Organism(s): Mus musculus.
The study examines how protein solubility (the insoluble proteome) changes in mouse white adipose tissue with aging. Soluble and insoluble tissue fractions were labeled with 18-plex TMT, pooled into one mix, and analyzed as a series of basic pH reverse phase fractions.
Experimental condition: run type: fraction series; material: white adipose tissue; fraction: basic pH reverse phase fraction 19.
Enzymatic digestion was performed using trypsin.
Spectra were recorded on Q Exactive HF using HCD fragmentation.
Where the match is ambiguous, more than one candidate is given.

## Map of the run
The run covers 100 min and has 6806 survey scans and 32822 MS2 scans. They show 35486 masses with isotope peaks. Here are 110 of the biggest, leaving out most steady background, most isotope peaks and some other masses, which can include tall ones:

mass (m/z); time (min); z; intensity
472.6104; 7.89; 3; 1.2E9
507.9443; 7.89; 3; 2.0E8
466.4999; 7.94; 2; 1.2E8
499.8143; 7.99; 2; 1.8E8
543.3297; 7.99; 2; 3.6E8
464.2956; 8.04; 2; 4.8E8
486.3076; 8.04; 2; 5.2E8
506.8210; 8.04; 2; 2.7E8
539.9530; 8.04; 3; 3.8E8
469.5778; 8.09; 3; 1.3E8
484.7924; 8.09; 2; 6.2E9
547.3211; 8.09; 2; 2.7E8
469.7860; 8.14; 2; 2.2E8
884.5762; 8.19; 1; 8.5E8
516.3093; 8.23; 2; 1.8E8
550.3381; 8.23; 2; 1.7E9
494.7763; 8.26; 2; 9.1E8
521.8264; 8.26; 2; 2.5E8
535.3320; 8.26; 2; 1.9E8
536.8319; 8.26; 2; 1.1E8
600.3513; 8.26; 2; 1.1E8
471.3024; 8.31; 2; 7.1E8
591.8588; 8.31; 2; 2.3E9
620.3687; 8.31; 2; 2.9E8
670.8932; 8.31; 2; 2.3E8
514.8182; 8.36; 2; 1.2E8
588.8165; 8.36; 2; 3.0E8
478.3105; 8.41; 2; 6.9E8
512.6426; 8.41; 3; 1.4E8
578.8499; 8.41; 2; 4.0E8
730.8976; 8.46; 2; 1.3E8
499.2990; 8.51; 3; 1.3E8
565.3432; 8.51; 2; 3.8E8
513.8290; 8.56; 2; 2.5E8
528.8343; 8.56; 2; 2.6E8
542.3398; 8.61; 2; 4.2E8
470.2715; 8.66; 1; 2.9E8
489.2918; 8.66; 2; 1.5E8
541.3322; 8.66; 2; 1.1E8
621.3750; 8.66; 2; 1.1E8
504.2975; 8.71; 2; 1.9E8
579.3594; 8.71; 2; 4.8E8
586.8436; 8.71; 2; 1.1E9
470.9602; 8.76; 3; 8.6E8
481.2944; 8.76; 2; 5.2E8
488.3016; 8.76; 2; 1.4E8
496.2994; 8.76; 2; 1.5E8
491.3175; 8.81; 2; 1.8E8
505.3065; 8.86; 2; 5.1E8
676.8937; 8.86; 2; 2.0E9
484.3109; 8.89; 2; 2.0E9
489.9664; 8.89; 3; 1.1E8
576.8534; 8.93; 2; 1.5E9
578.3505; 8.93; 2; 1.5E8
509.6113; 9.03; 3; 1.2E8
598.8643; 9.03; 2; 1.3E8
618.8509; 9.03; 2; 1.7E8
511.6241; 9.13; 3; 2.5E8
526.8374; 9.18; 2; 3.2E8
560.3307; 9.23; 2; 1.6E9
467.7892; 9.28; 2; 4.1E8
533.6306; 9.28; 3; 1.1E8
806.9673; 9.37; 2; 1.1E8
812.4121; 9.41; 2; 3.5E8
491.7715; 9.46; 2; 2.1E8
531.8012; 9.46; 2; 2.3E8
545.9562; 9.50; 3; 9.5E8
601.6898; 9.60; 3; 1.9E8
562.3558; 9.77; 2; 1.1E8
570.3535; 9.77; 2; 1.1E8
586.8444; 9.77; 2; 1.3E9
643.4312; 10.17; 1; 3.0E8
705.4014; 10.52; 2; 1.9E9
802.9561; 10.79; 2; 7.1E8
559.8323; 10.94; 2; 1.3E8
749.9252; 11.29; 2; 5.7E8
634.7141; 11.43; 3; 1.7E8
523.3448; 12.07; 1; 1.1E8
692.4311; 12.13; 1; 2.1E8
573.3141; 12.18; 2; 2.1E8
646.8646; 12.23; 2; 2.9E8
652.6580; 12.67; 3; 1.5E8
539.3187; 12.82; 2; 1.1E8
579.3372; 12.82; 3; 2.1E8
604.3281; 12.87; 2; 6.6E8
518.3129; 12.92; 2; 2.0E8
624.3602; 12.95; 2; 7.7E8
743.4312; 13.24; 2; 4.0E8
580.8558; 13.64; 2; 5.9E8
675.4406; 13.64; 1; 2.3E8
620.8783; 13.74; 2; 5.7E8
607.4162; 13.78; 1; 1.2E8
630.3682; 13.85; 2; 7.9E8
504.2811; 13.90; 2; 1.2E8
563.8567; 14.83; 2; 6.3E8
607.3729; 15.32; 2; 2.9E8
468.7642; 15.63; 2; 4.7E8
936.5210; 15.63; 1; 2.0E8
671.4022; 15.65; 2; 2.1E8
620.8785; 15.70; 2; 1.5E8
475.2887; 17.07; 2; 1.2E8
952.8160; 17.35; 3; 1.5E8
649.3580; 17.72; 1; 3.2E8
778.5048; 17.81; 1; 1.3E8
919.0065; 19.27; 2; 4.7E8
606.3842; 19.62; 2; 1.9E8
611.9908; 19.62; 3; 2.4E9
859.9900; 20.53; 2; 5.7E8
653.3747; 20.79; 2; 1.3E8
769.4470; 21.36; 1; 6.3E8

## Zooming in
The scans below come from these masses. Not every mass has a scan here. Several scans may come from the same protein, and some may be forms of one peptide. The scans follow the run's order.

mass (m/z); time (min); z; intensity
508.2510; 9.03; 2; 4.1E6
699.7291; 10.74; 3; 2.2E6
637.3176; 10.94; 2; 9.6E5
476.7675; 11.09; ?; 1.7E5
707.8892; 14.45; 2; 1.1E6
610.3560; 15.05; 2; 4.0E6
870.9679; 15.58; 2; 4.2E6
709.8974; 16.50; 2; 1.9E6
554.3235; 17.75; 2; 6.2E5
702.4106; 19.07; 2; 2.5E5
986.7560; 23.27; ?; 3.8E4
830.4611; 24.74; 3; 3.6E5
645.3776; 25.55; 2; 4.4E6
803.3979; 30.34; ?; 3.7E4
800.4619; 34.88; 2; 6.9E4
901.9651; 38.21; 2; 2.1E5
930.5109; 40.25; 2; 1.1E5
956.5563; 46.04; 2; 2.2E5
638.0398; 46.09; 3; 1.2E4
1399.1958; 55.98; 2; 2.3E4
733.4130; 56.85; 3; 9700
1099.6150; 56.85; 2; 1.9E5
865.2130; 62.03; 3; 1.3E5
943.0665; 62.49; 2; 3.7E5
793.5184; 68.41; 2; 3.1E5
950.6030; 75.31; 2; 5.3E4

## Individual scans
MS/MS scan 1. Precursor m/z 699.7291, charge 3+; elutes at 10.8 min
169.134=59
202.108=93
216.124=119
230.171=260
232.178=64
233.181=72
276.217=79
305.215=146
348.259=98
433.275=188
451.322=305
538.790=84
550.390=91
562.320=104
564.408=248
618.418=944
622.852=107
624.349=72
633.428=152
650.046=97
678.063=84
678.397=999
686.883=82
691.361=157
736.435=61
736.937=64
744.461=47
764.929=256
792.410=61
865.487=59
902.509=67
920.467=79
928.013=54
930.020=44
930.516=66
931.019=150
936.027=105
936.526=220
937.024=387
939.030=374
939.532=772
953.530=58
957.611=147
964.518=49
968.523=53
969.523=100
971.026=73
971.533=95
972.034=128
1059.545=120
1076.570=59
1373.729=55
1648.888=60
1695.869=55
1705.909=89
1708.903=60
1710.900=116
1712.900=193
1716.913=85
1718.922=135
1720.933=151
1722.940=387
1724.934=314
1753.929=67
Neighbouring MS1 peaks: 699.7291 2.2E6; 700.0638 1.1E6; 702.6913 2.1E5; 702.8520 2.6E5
Assignments: 451.322 = y1 | 550.390 = y2 | 433.275 = b1 | 562.320 = b2 | 691.361 = b3 | 792.410 = b4 | 920.467 = b5 | 1076.570 = b6 | 538.790 = b6^2 | 633.428 = y3-CH4SO | 957.611 = y6-CH4SO | 1059.545 = b6-NH3 | 678.397 = precursor-CH4SO^3 | 305.215 = cleaved tag
Peptide matches:
#1 [TMTpro]-QEETQRPVQM[Oxidation]VK[TMTpro]	90%
Protein: EH domain-containing protein 3 (Ehd3, Q9QXY6)

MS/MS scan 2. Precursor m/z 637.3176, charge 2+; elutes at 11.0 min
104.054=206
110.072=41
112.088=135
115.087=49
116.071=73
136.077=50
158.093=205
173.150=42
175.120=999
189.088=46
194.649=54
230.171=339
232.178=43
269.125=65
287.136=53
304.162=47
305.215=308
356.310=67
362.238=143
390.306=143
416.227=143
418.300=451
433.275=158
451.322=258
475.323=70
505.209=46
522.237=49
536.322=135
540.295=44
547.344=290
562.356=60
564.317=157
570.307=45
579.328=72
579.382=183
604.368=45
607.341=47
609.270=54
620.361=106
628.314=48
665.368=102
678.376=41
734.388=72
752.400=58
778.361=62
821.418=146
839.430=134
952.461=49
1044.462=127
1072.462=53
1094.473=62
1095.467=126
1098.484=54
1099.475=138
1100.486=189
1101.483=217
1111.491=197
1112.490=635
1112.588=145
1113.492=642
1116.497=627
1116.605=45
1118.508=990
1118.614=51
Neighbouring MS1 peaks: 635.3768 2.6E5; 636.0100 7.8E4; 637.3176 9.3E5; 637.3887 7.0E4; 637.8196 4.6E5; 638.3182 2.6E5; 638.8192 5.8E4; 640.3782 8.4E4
Assignments: 175.120 = y1 | 304.162 = y2 | 522.237 = y4 | 609.270 = y5 | 362.238 = b1 | 433.275 = b2 | 564.317 = b3 | 665.368 = b4 | 752.400 = b5 | 839.430 = b6 | 158.093 = y1-NH3 | 287.136 = y2-NH3 | 505.209 = y4-NH3 | 734.388 = b5-H2O | 821.418 = b6-H2O | 952.461 = b7-H2O | 536.322 = a3 | 628.314 = precursor-H2O^2 | 104.054 = immonium M | 112.088 = immonium R-NH3 | 305.215 = cleaved tag
Peptide matches:
#1 [TMTpro]-GAMTSSMER	99%
Protein: Myelin expression factor 2 (Myef2, Q8C854)

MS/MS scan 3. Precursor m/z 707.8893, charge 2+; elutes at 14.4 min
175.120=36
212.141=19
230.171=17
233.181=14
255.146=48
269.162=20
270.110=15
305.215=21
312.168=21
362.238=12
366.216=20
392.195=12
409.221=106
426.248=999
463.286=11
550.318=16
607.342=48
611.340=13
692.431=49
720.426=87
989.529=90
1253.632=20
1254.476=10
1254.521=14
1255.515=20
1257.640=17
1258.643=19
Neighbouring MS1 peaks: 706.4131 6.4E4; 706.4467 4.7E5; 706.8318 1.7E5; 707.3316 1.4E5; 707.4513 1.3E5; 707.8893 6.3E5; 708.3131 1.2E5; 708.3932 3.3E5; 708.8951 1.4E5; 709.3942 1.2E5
Assignments: 175.120 = y1 | 426.248 = y4 | 362.238 = b1 | 463.286 = b2 | 550.318 = b3 | 607.342 = b4 | 720.426 = b5 | 989.529 = b8 | 255.146 = y2-NH3 | 312.168 = y3-NH3 | 409.221 = y4-NH3 | 692.431 = a5 | 270.110 = int(PGD) | 305.215 = cleaved tag
Peptide matches:
#1 [TMTpro]-GTSGLPGDPGPR	99%
Protein: Complement C1q subcomponent subunit C (C1qc, Q02105)

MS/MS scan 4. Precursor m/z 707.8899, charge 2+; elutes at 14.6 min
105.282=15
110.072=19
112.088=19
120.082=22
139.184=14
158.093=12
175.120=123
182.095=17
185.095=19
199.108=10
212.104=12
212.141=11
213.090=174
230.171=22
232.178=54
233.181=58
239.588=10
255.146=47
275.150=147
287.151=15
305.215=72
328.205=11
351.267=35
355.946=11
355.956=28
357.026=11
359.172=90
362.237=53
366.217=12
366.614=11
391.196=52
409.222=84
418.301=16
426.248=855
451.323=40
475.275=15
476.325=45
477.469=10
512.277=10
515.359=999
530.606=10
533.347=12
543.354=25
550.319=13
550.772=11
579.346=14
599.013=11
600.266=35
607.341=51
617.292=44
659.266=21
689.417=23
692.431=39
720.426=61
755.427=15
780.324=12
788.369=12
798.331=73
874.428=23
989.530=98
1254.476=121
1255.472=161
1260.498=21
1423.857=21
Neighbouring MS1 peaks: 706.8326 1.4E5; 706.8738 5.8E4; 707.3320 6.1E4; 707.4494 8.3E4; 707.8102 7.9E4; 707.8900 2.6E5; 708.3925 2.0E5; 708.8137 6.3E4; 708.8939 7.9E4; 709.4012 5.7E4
The same precursor as scan 3 and at about the same time. Recurring here: scan 3's b1, b3, b4, b5, b8, y1 and y4.
Assignments: 175.120 = y1 | 426.248 = y4 | 362.237 = b1 | 550.319 = b3 | 607.341 = b4 | 720.426 = b5 | 989.530 = b8 | 158.093 = y1-NH3 | 255.146 = y2-NH3 | 409.222 = y4-NH3 | 579.346 = a4 | 692.431 = a5 | 112.088 = immonium R-NH3 | 305.215 = cleaved tag
Peptide matches:
#1 [TMTpro]-GTSGLPGDPGPR	98%
Protein: Complement C1q subcomponent subunit C (C1qc, Q02105)

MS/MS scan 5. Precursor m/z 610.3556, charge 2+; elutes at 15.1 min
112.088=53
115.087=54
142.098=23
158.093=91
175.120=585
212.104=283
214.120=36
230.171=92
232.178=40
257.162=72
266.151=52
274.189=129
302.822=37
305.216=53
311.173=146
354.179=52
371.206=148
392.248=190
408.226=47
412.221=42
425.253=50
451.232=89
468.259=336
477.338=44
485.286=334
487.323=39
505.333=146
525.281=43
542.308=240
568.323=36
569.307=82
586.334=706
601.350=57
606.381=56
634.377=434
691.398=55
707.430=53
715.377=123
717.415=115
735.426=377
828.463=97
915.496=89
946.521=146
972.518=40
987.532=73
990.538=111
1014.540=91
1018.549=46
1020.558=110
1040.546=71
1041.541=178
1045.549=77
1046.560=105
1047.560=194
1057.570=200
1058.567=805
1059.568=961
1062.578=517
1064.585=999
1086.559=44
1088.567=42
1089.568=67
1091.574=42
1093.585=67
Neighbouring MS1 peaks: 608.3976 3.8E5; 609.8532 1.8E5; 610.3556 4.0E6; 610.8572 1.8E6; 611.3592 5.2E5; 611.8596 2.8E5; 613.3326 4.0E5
Assignments: 175.120 = y1 | 274.189 = y2 | 485.286 = y4 | 586.334 = y5 | 715.377 = y6 | 828.463 = y7 | 392.248 = b1 | 505.333 = b2 | 634.377 = b3 | 735.426 = b4 | 946.521 = b6 | 158.093 = y1-NH3 | 257.162 = y2-NH3 | 371.206 = y3-NH3 | 468.259 = y4-NH3 | 568.323 = y5-H2O | 569.307 = y5-NH3 | 487.323 = b2-H2O | 717.415 = b4-H2O | 477.338 = a2 | 606.381 = a3 | 707.430 = a4 | 601.350 = precursor-H2O^2 | 212.104 = int(PN) | 214.120 = int(NV) | 311.173 = int(PNV) | 412.221 = int(TPNV) | 112.088 = immonium R-NH3 | 305.216 = cleaved tag
Peptide matches:
#1 [TMTpro]-SIETPNVR	99%
Protein: Delta-sarcoglycan (Sgcd, P82347)

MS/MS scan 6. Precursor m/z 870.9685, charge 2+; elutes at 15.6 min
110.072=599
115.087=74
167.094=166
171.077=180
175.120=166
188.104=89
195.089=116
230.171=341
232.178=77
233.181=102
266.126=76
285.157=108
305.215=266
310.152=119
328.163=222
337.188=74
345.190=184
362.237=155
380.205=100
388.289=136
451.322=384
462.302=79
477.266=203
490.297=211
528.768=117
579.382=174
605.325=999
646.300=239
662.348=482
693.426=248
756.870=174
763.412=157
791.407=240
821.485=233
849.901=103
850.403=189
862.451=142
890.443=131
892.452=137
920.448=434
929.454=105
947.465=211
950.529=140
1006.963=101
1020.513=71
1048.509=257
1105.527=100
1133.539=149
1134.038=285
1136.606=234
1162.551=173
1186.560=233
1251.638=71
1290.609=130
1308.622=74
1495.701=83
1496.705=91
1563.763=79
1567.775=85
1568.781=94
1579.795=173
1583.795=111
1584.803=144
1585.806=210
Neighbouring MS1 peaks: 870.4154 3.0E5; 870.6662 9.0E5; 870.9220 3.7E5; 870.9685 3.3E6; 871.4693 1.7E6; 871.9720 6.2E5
Assignments: 451.322 = y1 | 579.382 = y2 | 693.426 = y3 | 821.485 = y4 | 950.529 = y5 | 1136.606 = y6 | 1251.638 = y7 | 362.237 = b1 | 490.297 = b2 | 605.325 = b3 | 791.407 = b4 | 920.448 = b5 | 1048.509 = b6 | 1162.551 = b7 | 1290.609 = b8 | 462.302 = a2 | 763.412 = a4 | 892.452 = a5 | 1020.513 = a6 | 862.451 = precursor-NH3^2 | 305.215 = cleaved tag
Peptide matches:
#1 [TMTpro]-GQDWEQNQK[TMTpro]	99%
Protein: Deaminated glutathione amidase (Nit1, Q8VDK1)

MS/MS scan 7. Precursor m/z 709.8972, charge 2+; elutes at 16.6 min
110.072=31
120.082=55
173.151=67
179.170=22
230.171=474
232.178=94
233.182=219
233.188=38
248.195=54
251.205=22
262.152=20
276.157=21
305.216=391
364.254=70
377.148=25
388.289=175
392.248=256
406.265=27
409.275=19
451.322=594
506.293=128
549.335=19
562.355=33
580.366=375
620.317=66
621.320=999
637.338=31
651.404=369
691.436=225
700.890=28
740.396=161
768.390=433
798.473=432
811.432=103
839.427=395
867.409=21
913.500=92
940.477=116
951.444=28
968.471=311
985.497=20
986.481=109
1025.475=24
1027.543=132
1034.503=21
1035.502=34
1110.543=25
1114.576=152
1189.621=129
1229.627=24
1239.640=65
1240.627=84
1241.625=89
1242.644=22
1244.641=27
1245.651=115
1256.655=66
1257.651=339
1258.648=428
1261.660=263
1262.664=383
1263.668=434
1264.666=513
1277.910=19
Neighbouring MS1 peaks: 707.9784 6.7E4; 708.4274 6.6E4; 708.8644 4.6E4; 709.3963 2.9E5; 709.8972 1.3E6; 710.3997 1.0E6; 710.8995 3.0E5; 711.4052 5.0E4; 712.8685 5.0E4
Assignments: 451.322 = y1 | 580.366 = y2 | 651.404 = y3 | 798.473 = y4 | 913.500 = y5 | 1027.543 = y6 | 392.248 = b1 | 506.293 = b2 | 621.320 = b3 | 768.390 = b4 | 839.427 = b5 | 968.471 = b6 | 562.355 = y2-H2O | 951.444 = b6-NH3 | 364.254 = a1 | 740.396 = a4 | 811.432 = a5 | 940.477 = a6 | 700.890 = precursor-H2O^2 | 377.148 = int(NDF) | 120.082 = immonium F | 305.216 = cleaved tag
Peptide matches:
#1 [TMTpro]-SNDFAEK[TMTpro]	99%
Protein: Lysocardiolipin acyltransferase 1 (Lclat1, Q3UN02)

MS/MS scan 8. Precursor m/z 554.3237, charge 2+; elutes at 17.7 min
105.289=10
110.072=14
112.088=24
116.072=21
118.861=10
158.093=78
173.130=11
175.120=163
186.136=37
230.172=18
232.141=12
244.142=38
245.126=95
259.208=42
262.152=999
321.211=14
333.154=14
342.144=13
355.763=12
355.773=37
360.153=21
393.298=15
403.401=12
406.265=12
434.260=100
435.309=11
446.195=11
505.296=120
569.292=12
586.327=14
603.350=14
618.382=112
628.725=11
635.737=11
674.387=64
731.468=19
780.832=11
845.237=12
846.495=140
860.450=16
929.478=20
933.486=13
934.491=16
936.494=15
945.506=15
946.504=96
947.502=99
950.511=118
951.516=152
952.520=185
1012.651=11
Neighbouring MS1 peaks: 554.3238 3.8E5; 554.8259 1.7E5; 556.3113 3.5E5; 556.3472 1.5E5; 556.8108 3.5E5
Assignments: 175.120 = y1 | 262.152 = y2 | 603.350 = y5 | 674.387 = y6 | 434.260 = b1 | 505.296 = b2 | 618.382 = b3 | 731.468 = b4 | 846.495 = b5 | 158.093 = y1-NH3 | 244.142 = y2-H2O | 245.126 = y2-NH3 | 360.153 = y3-NH3 | 586.327 = y5-NH3 | 406.265 = a1 | 112.088 = immonium R-NH3
Peptide matches:
#1 [TMTpro]-EALLDSR	99%
Protein: Exportin-4 (Xpo4, Q9ESJ0)

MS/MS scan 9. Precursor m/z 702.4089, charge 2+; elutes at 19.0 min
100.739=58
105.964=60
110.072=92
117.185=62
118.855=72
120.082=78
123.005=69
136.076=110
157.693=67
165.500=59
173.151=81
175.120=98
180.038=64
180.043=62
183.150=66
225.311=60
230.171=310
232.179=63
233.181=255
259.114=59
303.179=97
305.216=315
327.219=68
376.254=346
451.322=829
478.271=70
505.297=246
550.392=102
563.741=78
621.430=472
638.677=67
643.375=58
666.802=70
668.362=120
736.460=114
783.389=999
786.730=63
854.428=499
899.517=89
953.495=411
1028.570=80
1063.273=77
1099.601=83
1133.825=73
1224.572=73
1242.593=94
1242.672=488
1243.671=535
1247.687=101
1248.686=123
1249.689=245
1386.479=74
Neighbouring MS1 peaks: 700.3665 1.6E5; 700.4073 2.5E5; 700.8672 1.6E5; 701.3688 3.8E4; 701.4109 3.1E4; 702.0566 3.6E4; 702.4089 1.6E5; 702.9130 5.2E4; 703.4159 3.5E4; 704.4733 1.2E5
Assignments: 451.322 = y1 | 550.392 = y2 | 621.430 = y3 | 736.460 = y4 | 899.517 = y5 | 1028.570 = y6 | 376.254 = b1 | 505.297 = b2 | 668.362 = b3 | 783.389 = b4 | 854.428 = b5 | 953.495 = b6 | 136.076 = immonium Y | 305.216 = cleaved tag
Peptide matches:
#1 [TMTpro]-AEYDAVK[TMTpro]	99%
Protein: Nesprin-3 (Syne3, Q4FZC9)

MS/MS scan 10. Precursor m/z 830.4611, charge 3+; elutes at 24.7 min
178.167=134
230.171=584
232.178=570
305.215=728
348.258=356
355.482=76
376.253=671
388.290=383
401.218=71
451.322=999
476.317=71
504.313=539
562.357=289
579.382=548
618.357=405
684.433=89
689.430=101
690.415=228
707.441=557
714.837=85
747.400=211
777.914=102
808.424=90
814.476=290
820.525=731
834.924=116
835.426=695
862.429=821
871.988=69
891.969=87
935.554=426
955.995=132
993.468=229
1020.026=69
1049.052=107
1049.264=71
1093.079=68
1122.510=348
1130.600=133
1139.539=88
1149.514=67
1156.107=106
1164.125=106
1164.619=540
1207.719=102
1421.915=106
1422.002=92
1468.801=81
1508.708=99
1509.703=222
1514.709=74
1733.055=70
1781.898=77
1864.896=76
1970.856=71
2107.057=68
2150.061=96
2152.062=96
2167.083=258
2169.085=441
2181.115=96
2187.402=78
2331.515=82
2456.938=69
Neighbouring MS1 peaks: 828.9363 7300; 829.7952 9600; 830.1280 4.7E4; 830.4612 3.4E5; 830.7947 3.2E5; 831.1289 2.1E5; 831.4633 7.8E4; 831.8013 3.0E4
Assignments: 451.322 = y1 | 579.382 = y2 | 707.441 = y3 | 820.525 = y4 | 935.554 = y5 | 684.433 = y6^2 | 814.476 = y8^2 | 871.988 = y9^2 | 376.253 = b1 | 504.313 = b2 | 618.357 = b3 | 747.400 = b4 | 862.429 = b5 | 993.468 = b6 | 1122.510 = b7 | 777.914 = b8^2 | 835.426 = b9^2 | 891.969 = b10^2 | 955.995 = b11^2 | 1020.026 = b12^2 | 562.357 = y2-NH3 | 689.430 = y3-H2O | 690.415 = y3-NH3 | 1049.052 = y12-NH3^2 | 348.258 = a1 | 476.317 = a2 | 808.424 = int(DMEK[TMTpro]) | 305.215 = cleaved tag
Peptide matches:
#1 [TMTpro]-AQNEDMEK[TMTpro]DLQQK[TMTpro]	99%
Protein: Laminin subunit alpha-2 (Lama2, Q60675)

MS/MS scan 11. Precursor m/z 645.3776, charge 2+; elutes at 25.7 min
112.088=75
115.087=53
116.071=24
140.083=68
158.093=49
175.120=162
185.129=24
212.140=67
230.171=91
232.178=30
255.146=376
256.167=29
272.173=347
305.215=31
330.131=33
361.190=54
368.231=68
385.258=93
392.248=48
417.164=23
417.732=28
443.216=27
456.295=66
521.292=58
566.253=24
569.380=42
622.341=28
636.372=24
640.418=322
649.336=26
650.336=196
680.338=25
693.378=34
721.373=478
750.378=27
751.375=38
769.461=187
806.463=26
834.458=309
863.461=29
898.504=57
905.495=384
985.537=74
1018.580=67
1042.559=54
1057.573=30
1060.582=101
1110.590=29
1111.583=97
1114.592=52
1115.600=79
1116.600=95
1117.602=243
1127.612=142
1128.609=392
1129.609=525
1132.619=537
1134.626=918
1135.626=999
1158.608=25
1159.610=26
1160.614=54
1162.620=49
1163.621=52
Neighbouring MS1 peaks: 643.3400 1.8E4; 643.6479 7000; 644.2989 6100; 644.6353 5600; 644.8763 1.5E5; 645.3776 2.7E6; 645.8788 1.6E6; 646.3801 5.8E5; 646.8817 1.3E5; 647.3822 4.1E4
Assignments: 175.120 = y1 | 272.173 = y2 | 385.258 = y3 | 456.295 = y4 | 569.380 = y5 | 640.418 = y6 | 769.461 = y7 | 898.504 = y8 | 392.248 = b1 | 521.292 = b2 | 650.336 = b3 | 721.373 = b4 | 834.458 = b5 | 905.495 = b6 | 1018.580 = b7 | 158.093 = y1-NH3 | 255.146 = y2-NH3 | 368.231 = y3-NH3 | 622.341 = a3 | 693.378 = a4 | 806.463 = a5 | 636.372 = precursor-H2O^2 | 256.167 = int(ALA) | 330.131 = int(EEA) | 443.216 = int(EEAL) | 112.088 = immonium R-NH3 | 305.215 = cleaved tag
Peptide matches:
#1 [TMTpro]-SEEALALPR	99%
Protein: Bifunctional epoxide hydrolase 2 (Ephx2, P34914)

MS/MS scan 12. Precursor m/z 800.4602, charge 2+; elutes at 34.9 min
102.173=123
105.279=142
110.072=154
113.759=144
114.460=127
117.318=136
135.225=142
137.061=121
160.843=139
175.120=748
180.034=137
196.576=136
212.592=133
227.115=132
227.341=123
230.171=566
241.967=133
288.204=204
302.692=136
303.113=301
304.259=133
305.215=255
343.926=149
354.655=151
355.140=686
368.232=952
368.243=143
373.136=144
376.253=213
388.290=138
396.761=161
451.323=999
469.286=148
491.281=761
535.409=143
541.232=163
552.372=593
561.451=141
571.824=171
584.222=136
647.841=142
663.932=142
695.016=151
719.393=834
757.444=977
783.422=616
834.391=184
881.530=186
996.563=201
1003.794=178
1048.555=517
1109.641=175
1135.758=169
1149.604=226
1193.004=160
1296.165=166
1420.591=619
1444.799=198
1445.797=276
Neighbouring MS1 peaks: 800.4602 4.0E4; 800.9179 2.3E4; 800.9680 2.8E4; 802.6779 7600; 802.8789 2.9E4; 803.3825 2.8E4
Assignments: 451.323 = y1 | 552.372 = y2 | 881.530 = y5 | 996.563 = y6 | 1109.641 = y7 | 376.253 = b1 | 491.281 = b2 | 719.393 = b4 | 1048.555 = b7 | 1149.604 = b8 | 305.215 = cleaved tag
Peptide matches:
#1 [TMTpro]-ADLDTLDTK[TMTpro]	99%
Protein: Chromosome alignment-maintaining phosphoprotein 1 (Champ1, Q8K327)

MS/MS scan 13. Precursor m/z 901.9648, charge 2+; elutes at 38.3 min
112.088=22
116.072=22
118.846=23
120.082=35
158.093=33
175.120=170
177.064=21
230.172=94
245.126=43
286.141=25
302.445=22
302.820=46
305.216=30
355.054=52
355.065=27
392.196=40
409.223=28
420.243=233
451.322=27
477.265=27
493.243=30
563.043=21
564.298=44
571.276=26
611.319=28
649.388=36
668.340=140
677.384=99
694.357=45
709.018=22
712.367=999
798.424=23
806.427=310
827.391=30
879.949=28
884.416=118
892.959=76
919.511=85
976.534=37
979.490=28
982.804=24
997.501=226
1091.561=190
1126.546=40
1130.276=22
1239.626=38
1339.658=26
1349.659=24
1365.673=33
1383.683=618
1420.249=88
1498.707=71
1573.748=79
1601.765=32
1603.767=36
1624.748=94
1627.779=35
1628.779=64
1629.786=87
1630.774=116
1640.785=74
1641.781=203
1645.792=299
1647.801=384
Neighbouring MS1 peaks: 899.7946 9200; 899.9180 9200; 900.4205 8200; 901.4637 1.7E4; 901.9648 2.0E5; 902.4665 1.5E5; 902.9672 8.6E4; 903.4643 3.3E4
Assignments: 175.120 = y1 | 409.223 = y3 | 611.319 = y5 | 712.367 = y6 | 827.391 = y7 | 884.416 = y8 | 997.501 = y9 | 1126.546 = y10 | 1239.626 = y11 | 1383.683 = y13 | 420.243 = b1 | 477.265 = b2 | 564.298 = b3 | 677.384 = b4 | 806.427 = b5 | 919.511 = b6 | 976.534 = b7 | 1091.561 = b8 | 158.093 = y1-NH3 | 245.126 = y2-NH3 | 392.196 = y3-NH3 | 493.243 = y4-NH3 | 694.357 = y6-H2O | 979.490 = y9-H2O | 1365.673 = y13-H2O | 649.388 = a4 | 892.959 = precursor-H2O^2 | 286.141 = int(IGD) | 112.088 = immonium R-NH3 | 120.082 = immonium F | 305.216 = cleaved tag
Peptide matches:
#1 [TMTpro]-DGSLEIGDTTTFSR	99%
Protein: Ubiquitin-like modifier-activating enzyme 7 (Uba7, Q9DBK7)

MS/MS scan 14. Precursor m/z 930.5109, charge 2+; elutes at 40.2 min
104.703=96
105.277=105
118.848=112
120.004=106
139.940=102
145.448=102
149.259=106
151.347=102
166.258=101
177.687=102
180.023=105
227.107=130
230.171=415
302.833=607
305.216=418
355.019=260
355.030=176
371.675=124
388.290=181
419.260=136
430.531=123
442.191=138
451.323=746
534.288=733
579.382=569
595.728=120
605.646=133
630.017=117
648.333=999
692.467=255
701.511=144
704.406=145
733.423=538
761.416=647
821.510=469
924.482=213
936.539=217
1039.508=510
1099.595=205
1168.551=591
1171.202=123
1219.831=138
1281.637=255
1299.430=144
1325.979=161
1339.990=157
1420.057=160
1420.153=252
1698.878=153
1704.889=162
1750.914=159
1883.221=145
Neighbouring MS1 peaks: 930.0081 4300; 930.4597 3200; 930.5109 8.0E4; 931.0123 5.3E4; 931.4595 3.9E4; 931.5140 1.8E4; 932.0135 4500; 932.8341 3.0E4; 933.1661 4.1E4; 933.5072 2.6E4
Assignments: 451.323 = y1 | 579.382 = y2 | 692.467 = y3 | 821.510 = y4 | 936.539 = y5 | 1099.595 = y6 | 419.260 = b1 | 534.288 = b2 | 648.333 = b3 | 761.416 = b4 | 924.482 = b5 | 1039.508 = b6 | 1168.551 = b7 | 1281.637 = b8 | 733.423 = a4 | 305.216 = cleaved tag
Peptide matches:
#1 [TMTpro]-NDNIYDELQK[TMTpro]	99%
Protein: Bis(5'-adenosyl)-triphosphatase (Fhit, O89106)

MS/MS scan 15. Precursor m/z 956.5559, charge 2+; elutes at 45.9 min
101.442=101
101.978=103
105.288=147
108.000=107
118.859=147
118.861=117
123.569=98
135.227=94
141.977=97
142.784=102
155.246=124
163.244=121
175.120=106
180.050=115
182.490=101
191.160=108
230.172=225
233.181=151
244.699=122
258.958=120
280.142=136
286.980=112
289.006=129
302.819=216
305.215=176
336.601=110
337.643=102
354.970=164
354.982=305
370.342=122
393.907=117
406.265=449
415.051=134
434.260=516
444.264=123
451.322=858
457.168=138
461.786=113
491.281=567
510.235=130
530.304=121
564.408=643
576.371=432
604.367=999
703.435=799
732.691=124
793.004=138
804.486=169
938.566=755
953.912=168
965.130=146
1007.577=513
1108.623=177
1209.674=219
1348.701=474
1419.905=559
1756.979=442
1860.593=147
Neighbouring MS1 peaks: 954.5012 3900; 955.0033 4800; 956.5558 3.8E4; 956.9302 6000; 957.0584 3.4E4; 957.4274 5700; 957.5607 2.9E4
Assignments: 451.322 = y1 | 564.408 = y2 | 1007.577 = y6 | 1108.623 = y7 | 1209.674 = y8 | 434.260 = b1 | 491.281 = b2 | 604.367 = b3 | 703.435 = b4 | 804.486 = b5 | 1348.701 = b10 | 406.265 = a1 | 576.371 = a3 | 305.215 = cleaved tag
Peptide matches:
#1 [TMTpro]-EGIVTTAEQDIK[TMTpro]	99%
Protein: Heat shock protein 75 kDa, mitochondrial (Trap1, Q9CQN1)

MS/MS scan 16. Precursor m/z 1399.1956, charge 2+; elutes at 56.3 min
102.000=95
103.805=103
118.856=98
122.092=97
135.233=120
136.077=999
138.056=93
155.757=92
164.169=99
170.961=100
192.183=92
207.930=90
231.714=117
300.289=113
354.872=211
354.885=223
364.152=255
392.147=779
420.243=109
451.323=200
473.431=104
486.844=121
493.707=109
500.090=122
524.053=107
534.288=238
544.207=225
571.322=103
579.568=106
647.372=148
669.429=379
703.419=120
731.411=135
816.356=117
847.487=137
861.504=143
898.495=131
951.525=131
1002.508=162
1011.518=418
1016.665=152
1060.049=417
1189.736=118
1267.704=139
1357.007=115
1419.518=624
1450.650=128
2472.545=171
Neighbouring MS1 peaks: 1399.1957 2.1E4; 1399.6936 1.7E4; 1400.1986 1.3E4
Assignments: 451.323 = y1 | 669.429 = y3 | 898.495 = y5 | 1267.704 = y10 | 1011.518 = y20^2 | 1060.049 = y21^2 | 392.147 = b3 | 1002.508 = y20-H2O^2 | 364.152 = a3 | 136.077 = immonium Y
Peptide matches:
#1 [Acetyl]-ADYSTVPPPSSGSAGGGGGGVVNDAFK[TMTpro]	90%
Protein: Far upstream element-binding protein 1 (Fubp1, Q91WJ8)

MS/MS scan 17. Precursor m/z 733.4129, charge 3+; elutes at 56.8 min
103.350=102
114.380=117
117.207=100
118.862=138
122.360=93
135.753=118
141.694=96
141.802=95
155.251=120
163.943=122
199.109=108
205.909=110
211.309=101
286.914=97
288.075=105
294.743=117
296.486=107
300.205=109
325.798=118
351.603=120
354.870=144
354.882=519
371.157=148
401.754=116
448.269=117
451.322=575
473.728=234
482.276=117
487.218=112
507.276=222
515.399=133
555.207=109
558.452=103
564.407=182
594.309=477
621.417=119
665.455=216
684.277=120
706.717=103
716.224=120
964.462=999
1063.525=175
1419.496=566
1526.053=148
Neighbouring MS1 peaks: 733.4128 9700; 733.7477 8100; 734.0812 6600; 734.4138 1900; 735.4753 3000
Assignments: 451.322 = y1 | 564.407 = y2 | 665.455 = y3 | 507.276 = b2 | 594.309 = b3 | 964.462 = b7 | 1063.525 = b8 | 371.157 = int(PTGD)
Peptide matches:
#1 [TMTpro]-SDSPTGDVLLDETLK[TMTpro]	99%
Protein: Golgi phosphoprotein 3-like (Golph3l, Q8R088)

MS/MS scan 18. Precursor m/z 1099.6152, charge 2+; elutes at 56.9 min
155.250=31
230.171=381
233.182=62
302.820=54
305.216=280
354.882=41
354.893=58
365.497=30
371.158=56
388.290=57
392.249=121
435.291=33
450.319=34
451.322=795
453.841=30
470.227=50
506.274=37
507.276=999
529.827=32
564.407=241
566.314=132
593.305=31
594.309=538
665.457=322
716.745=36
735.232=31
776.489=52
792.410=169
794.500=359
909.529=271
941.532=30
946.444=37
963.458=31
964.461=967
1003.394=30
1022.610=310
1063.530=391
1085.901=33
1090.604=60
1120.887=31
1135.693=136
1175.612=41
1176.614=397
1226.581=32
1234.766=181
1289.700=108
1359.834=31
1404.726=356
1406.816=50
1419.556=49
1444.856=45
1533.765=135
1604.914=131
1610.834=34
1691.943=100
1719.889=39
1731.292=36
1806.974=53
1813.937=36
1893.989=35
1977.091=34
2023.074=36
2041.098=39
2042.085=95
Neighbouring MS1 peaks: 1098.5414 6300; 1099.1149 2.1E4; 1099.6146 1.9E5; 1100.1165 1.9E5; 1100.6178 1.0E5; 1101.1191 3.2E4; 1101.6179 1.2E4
The same neutral mass as scan 17, in a different charge state and at about the same time. The peaks in common include scan 17's b2, b3, b7, b8, y1, y2 and y3.
Assignments: 451.322 = y1 | 564.407 = y2 | 665.457 = y3 | 794.500 = y4 | 909.529 = y5 | 1022.610 = y6 | 1135.693 = y7 | 1234.766 = y8 | 1406.816 = y10 | 1604.914 = y12 | 1691.943 = y13 | 1806.974 = y14 | 392.249 = b1 | 507.276 = b2 | 594.309 = b3 | 792.410 = b5 | 964.461 = b7 | 1063.530 = b8 | 1176.614 = b9 | 1289.700 = b10 | 1404.726 = b11 | 1533.765 = b12 | 776.489 = y4-H2O | 946.444 = b7-H2O | 566.314 = a3 | 1090.604 = precursor-H2O^2 | 371.158 = int(PTGD) | 470.227 = int(PTGDV) | 305.216 = cleaved tag
Peptide matches:
#1 [TMTpro]-SDSPTGDVLLDETLK[TMTpro]	99%
Protein: Golgi phosphoprotein 3-like (Golph3l, Q8R088)

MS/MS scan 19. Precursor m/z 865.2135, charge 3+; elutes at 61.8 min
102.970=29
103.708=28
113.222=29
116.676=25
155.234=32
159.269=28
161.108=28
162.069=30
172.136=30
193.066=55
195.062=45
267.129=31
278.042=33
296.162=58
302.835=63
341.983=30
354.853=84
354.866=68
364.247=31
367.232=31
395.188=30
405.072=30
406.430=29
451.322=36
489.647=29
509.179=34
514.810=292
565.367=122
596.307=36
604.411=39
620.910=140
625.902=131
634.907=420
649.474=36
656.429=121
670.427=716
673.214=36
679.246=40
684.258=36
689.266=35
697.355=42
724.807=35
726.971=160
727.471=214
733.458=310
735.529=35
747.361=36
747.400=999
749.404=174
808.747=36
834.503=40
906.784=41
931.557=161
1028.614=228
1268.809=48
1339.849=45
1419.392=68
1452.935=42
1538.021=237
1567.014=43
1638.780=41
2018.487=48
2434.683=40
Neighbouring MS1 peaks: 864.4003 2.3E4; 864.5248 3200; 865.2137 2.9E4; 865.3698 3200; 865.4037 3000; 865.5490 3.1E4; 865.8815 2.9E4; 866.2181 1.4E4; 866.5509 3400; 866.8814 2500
Assignments: 451.322 = y1 | 565.367 = y2 | 733.458 = y4 | 367.232 = y4^2 | 834.503 = y5 | 931.557 = y6 | 1028.614 = y7 | 514.810 = y7^2 | 1268.809 = b9 | 634.907 = b9^2 | 1339.849 = b10 | 670.427 = b10^2 | 1452.935 = b11 | 726.971 = b11^2 | 625.902 = b9-H2O^2 | 296.162 = int(PPT) | 727.471 = b11^2 iso1
Peptide matches:
#1 [TMTpro]-RPLLVLGSQALLPPTPANK[TMTpro]	99%
Protein: 2-hydroxyacyl-CoA lyase 2 (Ilvbl, Q8BU33)

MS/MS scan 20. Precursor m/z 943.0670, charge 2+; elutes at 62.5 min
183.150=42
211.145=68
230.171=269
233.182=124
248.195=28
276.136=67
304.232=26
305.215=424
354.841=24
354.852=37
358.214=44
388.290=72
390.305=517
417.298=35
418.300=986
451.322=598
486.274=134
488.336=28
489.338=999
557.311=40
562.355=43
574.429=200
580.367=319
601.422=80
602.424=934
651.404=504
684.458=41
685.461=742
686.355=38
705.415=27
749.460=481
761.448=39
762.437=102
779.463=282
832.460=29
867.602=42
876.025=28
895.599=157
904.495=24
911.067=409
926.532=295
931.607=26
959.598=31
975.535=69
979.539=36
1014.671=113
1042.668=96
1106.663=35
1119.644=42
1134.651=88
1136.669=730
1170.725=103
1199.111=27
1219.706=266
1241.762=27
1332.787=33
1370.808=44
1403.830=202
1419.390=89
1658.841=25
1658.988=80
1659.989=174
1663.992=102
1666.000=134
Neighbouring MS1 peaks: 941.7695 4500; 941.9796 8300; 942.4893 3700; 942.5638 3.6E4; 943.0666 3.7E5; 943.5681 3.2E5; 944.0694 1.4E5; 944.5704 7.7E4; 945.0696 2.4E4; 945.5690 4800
Assignments: 451.322 = y1 | 580.367 = y2 | 651.404 = y3 | 779.463 = y4 | 926.532 = y5 | 1136.669 = y7 | 418.300 = b1 | 489.338 = b2 | 602.424 = b3 | 749.460 = b4 | 959.598 = b6 | 1106.663 = b7 | 562.355 = y2-H2O | 761.448 = y4-H2O | 762.437 = y4-NH3 | 1119.644 = y7-NH3 | 1219.706 = y8-CH4SO | 1332.787 = y9-CH4SO | 1403.830 = y10-CH4SO | 685.461 = b4-CH4SO | 895.599 = b6-CH4SO | 1042.668 = b7-CH4SO | 1170.725 = b8-CH4SO | 1241.762 = b9-CH4SO | 1370.808 = b10-CH4SO | 390.305 = a1 | 574.429 = a3 | 931.607 = a6 | 911.067 = precursor-CH4SO^2 | 183.150 = int(PL-CO) | 211.145 = int(PL) | 276.136 = int(FQ) | 358.214 = int(PLF) | 486.274 = int(PLFQ) | 557.311 = int(PLFQA) | 686.355 = int(PLFQAE) | 305.215 = cleaved tag
Peptide matches:
#1 [TMTpro]-IALM[Oxidation]PLFQAEK[TMTpro]	99%
Protein: NADH dehydrogenase [ubiquinone] 1 alpha subcomplex subunit 13 (Ndufa13, Q9ERS2)

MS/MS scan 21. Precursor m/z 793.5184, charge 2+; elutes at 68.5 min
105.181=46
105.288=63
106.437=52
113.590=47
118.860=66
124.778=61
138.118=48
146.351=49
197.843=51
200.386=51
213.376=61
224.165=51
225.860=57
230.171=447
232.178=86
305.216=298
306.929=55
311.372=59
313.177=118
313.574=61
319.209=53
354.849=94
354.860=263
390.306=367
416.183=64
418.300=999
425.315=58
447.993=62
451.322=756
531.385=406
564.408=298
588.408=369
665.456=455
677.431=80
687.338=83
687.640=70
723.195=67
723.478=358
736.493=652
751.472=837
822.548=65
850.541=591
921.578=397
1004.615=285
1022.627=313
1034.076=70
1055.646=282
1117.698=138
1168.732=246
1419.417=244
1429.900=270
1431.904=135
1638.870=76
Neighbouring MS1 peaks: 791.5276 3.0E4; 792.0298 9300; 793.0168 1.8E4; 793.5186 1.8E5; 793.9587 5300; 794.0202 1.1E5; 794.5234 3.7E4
Assignments: 451.322 = y1 | 564.408 = y2 | 665.456 = y3 | 736.493 = y4 | 1055.646 = y7 | 1168.732 = y8 | 418.300 = b1 | 531.385 = b2 | 588.408 = b3 | 751.472 = b4 | 850.541 = b5 | 921.578 = b6 | 1022.627 = b7 | 1004.615 = b7-H2O | 1117.698 = b8-H2O | 390.306 = a1 | 723.478 = a4 | 822.548 = a5 | 305.216 = cleaved tag
Peptide matches:
#1 [TMTpro]-LLGYVATLK[TMTpro]	99%
Protein: Cold shock domain-containing protein E1 (Csde1, Q91W50)

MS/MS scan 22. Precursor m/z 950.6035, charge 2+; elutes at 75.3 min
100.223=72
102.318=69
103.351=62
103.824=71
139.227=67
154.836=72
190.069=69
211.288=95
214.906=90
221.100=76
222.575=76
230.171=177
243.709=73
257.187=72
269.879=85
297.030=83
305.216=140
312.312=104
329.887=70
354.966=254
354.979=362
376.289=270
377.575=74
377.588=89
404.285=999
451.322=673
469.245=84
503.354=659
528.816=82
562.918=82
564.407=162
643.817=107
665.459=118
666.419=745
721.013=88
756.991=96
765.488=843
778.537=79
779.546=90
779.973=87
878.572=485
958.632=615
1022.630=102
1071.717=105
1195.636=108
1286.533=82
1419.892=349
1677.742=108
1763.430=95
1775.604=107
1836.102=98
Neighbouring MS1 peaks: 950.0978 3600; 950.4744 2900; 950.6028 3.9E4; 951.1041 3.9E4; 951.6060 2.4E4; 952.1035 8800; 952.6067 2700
Assignments: 451.322 = y1 | 564.407 = y2 | 665.459 = y3 | 778.537 = y4 | 1022.630 = y6 | 404.285 = b1 | 503.354 = b2 | 666.419 = b3 | 765.488 = b4 | 878.572 = b5 | 958.632 = y6-CH4SO | 1071.717 = y7-CH4SO | 376.289 = a1 | 305.216 = cleaved tag
Peptide matches:
#1 [TMTpro]-VVYVLPM[Oxidation]LTIK[TMTpro]	99%
Protein: Leucine--tRNA ligase, cytoplasmic (Lars1, Q8BMJ2)

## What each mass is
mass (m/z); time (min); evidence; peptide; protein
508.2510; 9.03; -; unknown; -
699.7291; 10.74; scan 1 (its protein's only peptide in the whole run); [TMTpro]-QEETQRPVQM[Oxidation]VK[TMTpro]; Ehd3 (rests on one peptide)
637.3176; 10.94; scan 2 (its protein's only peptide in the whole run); [TMTpro]-GAMTSSMER; Myef2 (rests on one peptide)
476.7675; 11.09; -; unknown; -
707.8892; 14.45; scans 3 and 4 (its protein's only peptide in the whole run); [TMTpro]-GTSGLPGDPGPR; C1qc (rests on one peptide)
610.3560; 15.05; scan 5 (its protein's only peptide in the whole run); [TMTpro]-SIETPNVR; Sgcd (rests on one peptide)
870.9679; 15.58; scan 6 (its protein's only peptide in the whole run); [TMTpro]-GQDWEQNQK[TMTpro]; Nit1 (rests on one peptide)
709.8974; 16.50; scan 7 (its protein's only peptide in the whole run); [TMTpro]-SNDFAEK[TMTpro]; Lclat1 (rests on one peptide)
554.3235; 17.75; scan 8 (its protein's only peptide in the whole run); [TMTpro]-EALLDSR; Xpo4 (rests on one peptide)
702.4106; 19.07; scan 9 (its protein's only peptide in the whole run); [TMTpro]-AEYDAVK[TMTpro]; Syne3 (rests on one peptide)
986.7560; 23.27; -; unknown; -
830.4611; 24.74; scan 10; [TMTpro]-AQNEDMEK[TMTpro]DLQQK[TMTpro]; Lama2
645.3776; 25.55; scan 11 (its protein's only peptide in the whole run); [TMTpro]-SEEALALPR; Ephx2 (rests on one peptide)
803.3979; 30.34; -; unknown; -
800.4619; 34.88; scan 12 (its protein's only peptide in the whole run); [TMTpro]-ADLDTLDTK[TMTpro]; Champ1 (rests on one peptide)
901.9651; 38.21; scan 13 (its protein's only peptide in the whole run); [TMTpro]-DGSLEIGDTTTFSR; Uba7 (rests on one peptide)
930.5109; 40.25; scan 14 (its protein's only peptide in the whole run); [TMTpro]-NDNIYDELQK[TMTpro]; Fhit (rests on one peptide)
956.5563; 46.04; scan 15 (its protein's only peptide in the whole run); [TMTpro]-EGIVTTAEQDIK[TMTpro]; Trap1 (rests on one peptide)
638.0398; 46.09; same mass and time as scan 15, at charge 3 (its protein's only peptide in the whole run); [TMTpro]-EGIVTTAEQDIK[TMTpro]; Trap1 (rests on one peptide)
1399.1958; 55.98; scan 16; [Acetyl]-ADYSTVPPPSSGSAGGGGGGVVNDAFK[TMTpro]; Fubp1
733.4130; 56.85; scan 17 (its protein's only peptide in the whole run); [TMTpro]-SDSPTGDVLLDETLK[TMTpro]; Golph3l (rests on one peptide)
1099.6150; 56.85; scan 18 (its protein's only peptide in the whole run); [TMTpro]-SDSPTGDVLLDETLK[TMTpro]; Golph3l (rests on one peptide)
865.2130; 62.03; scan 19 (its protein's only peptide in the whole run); [TMTpro]-RPLLVLGSQALLPPTPANK[TMTpro]; Ilvbl (rests on one peptide)
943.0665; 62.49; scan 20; [TMTpro]-IALM[Oxidation]PLFQAEK[TMTpro]; Ndufa13
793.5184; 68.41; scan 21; [TMTpro]-LLGYVATLK[TMTpro]; Csde1
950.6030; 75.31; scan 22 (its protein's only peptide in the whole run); [TMTpro]-VVYVLPM[Oxidation]LTIK[TMTpro]; Lars1 (rests on one peptide)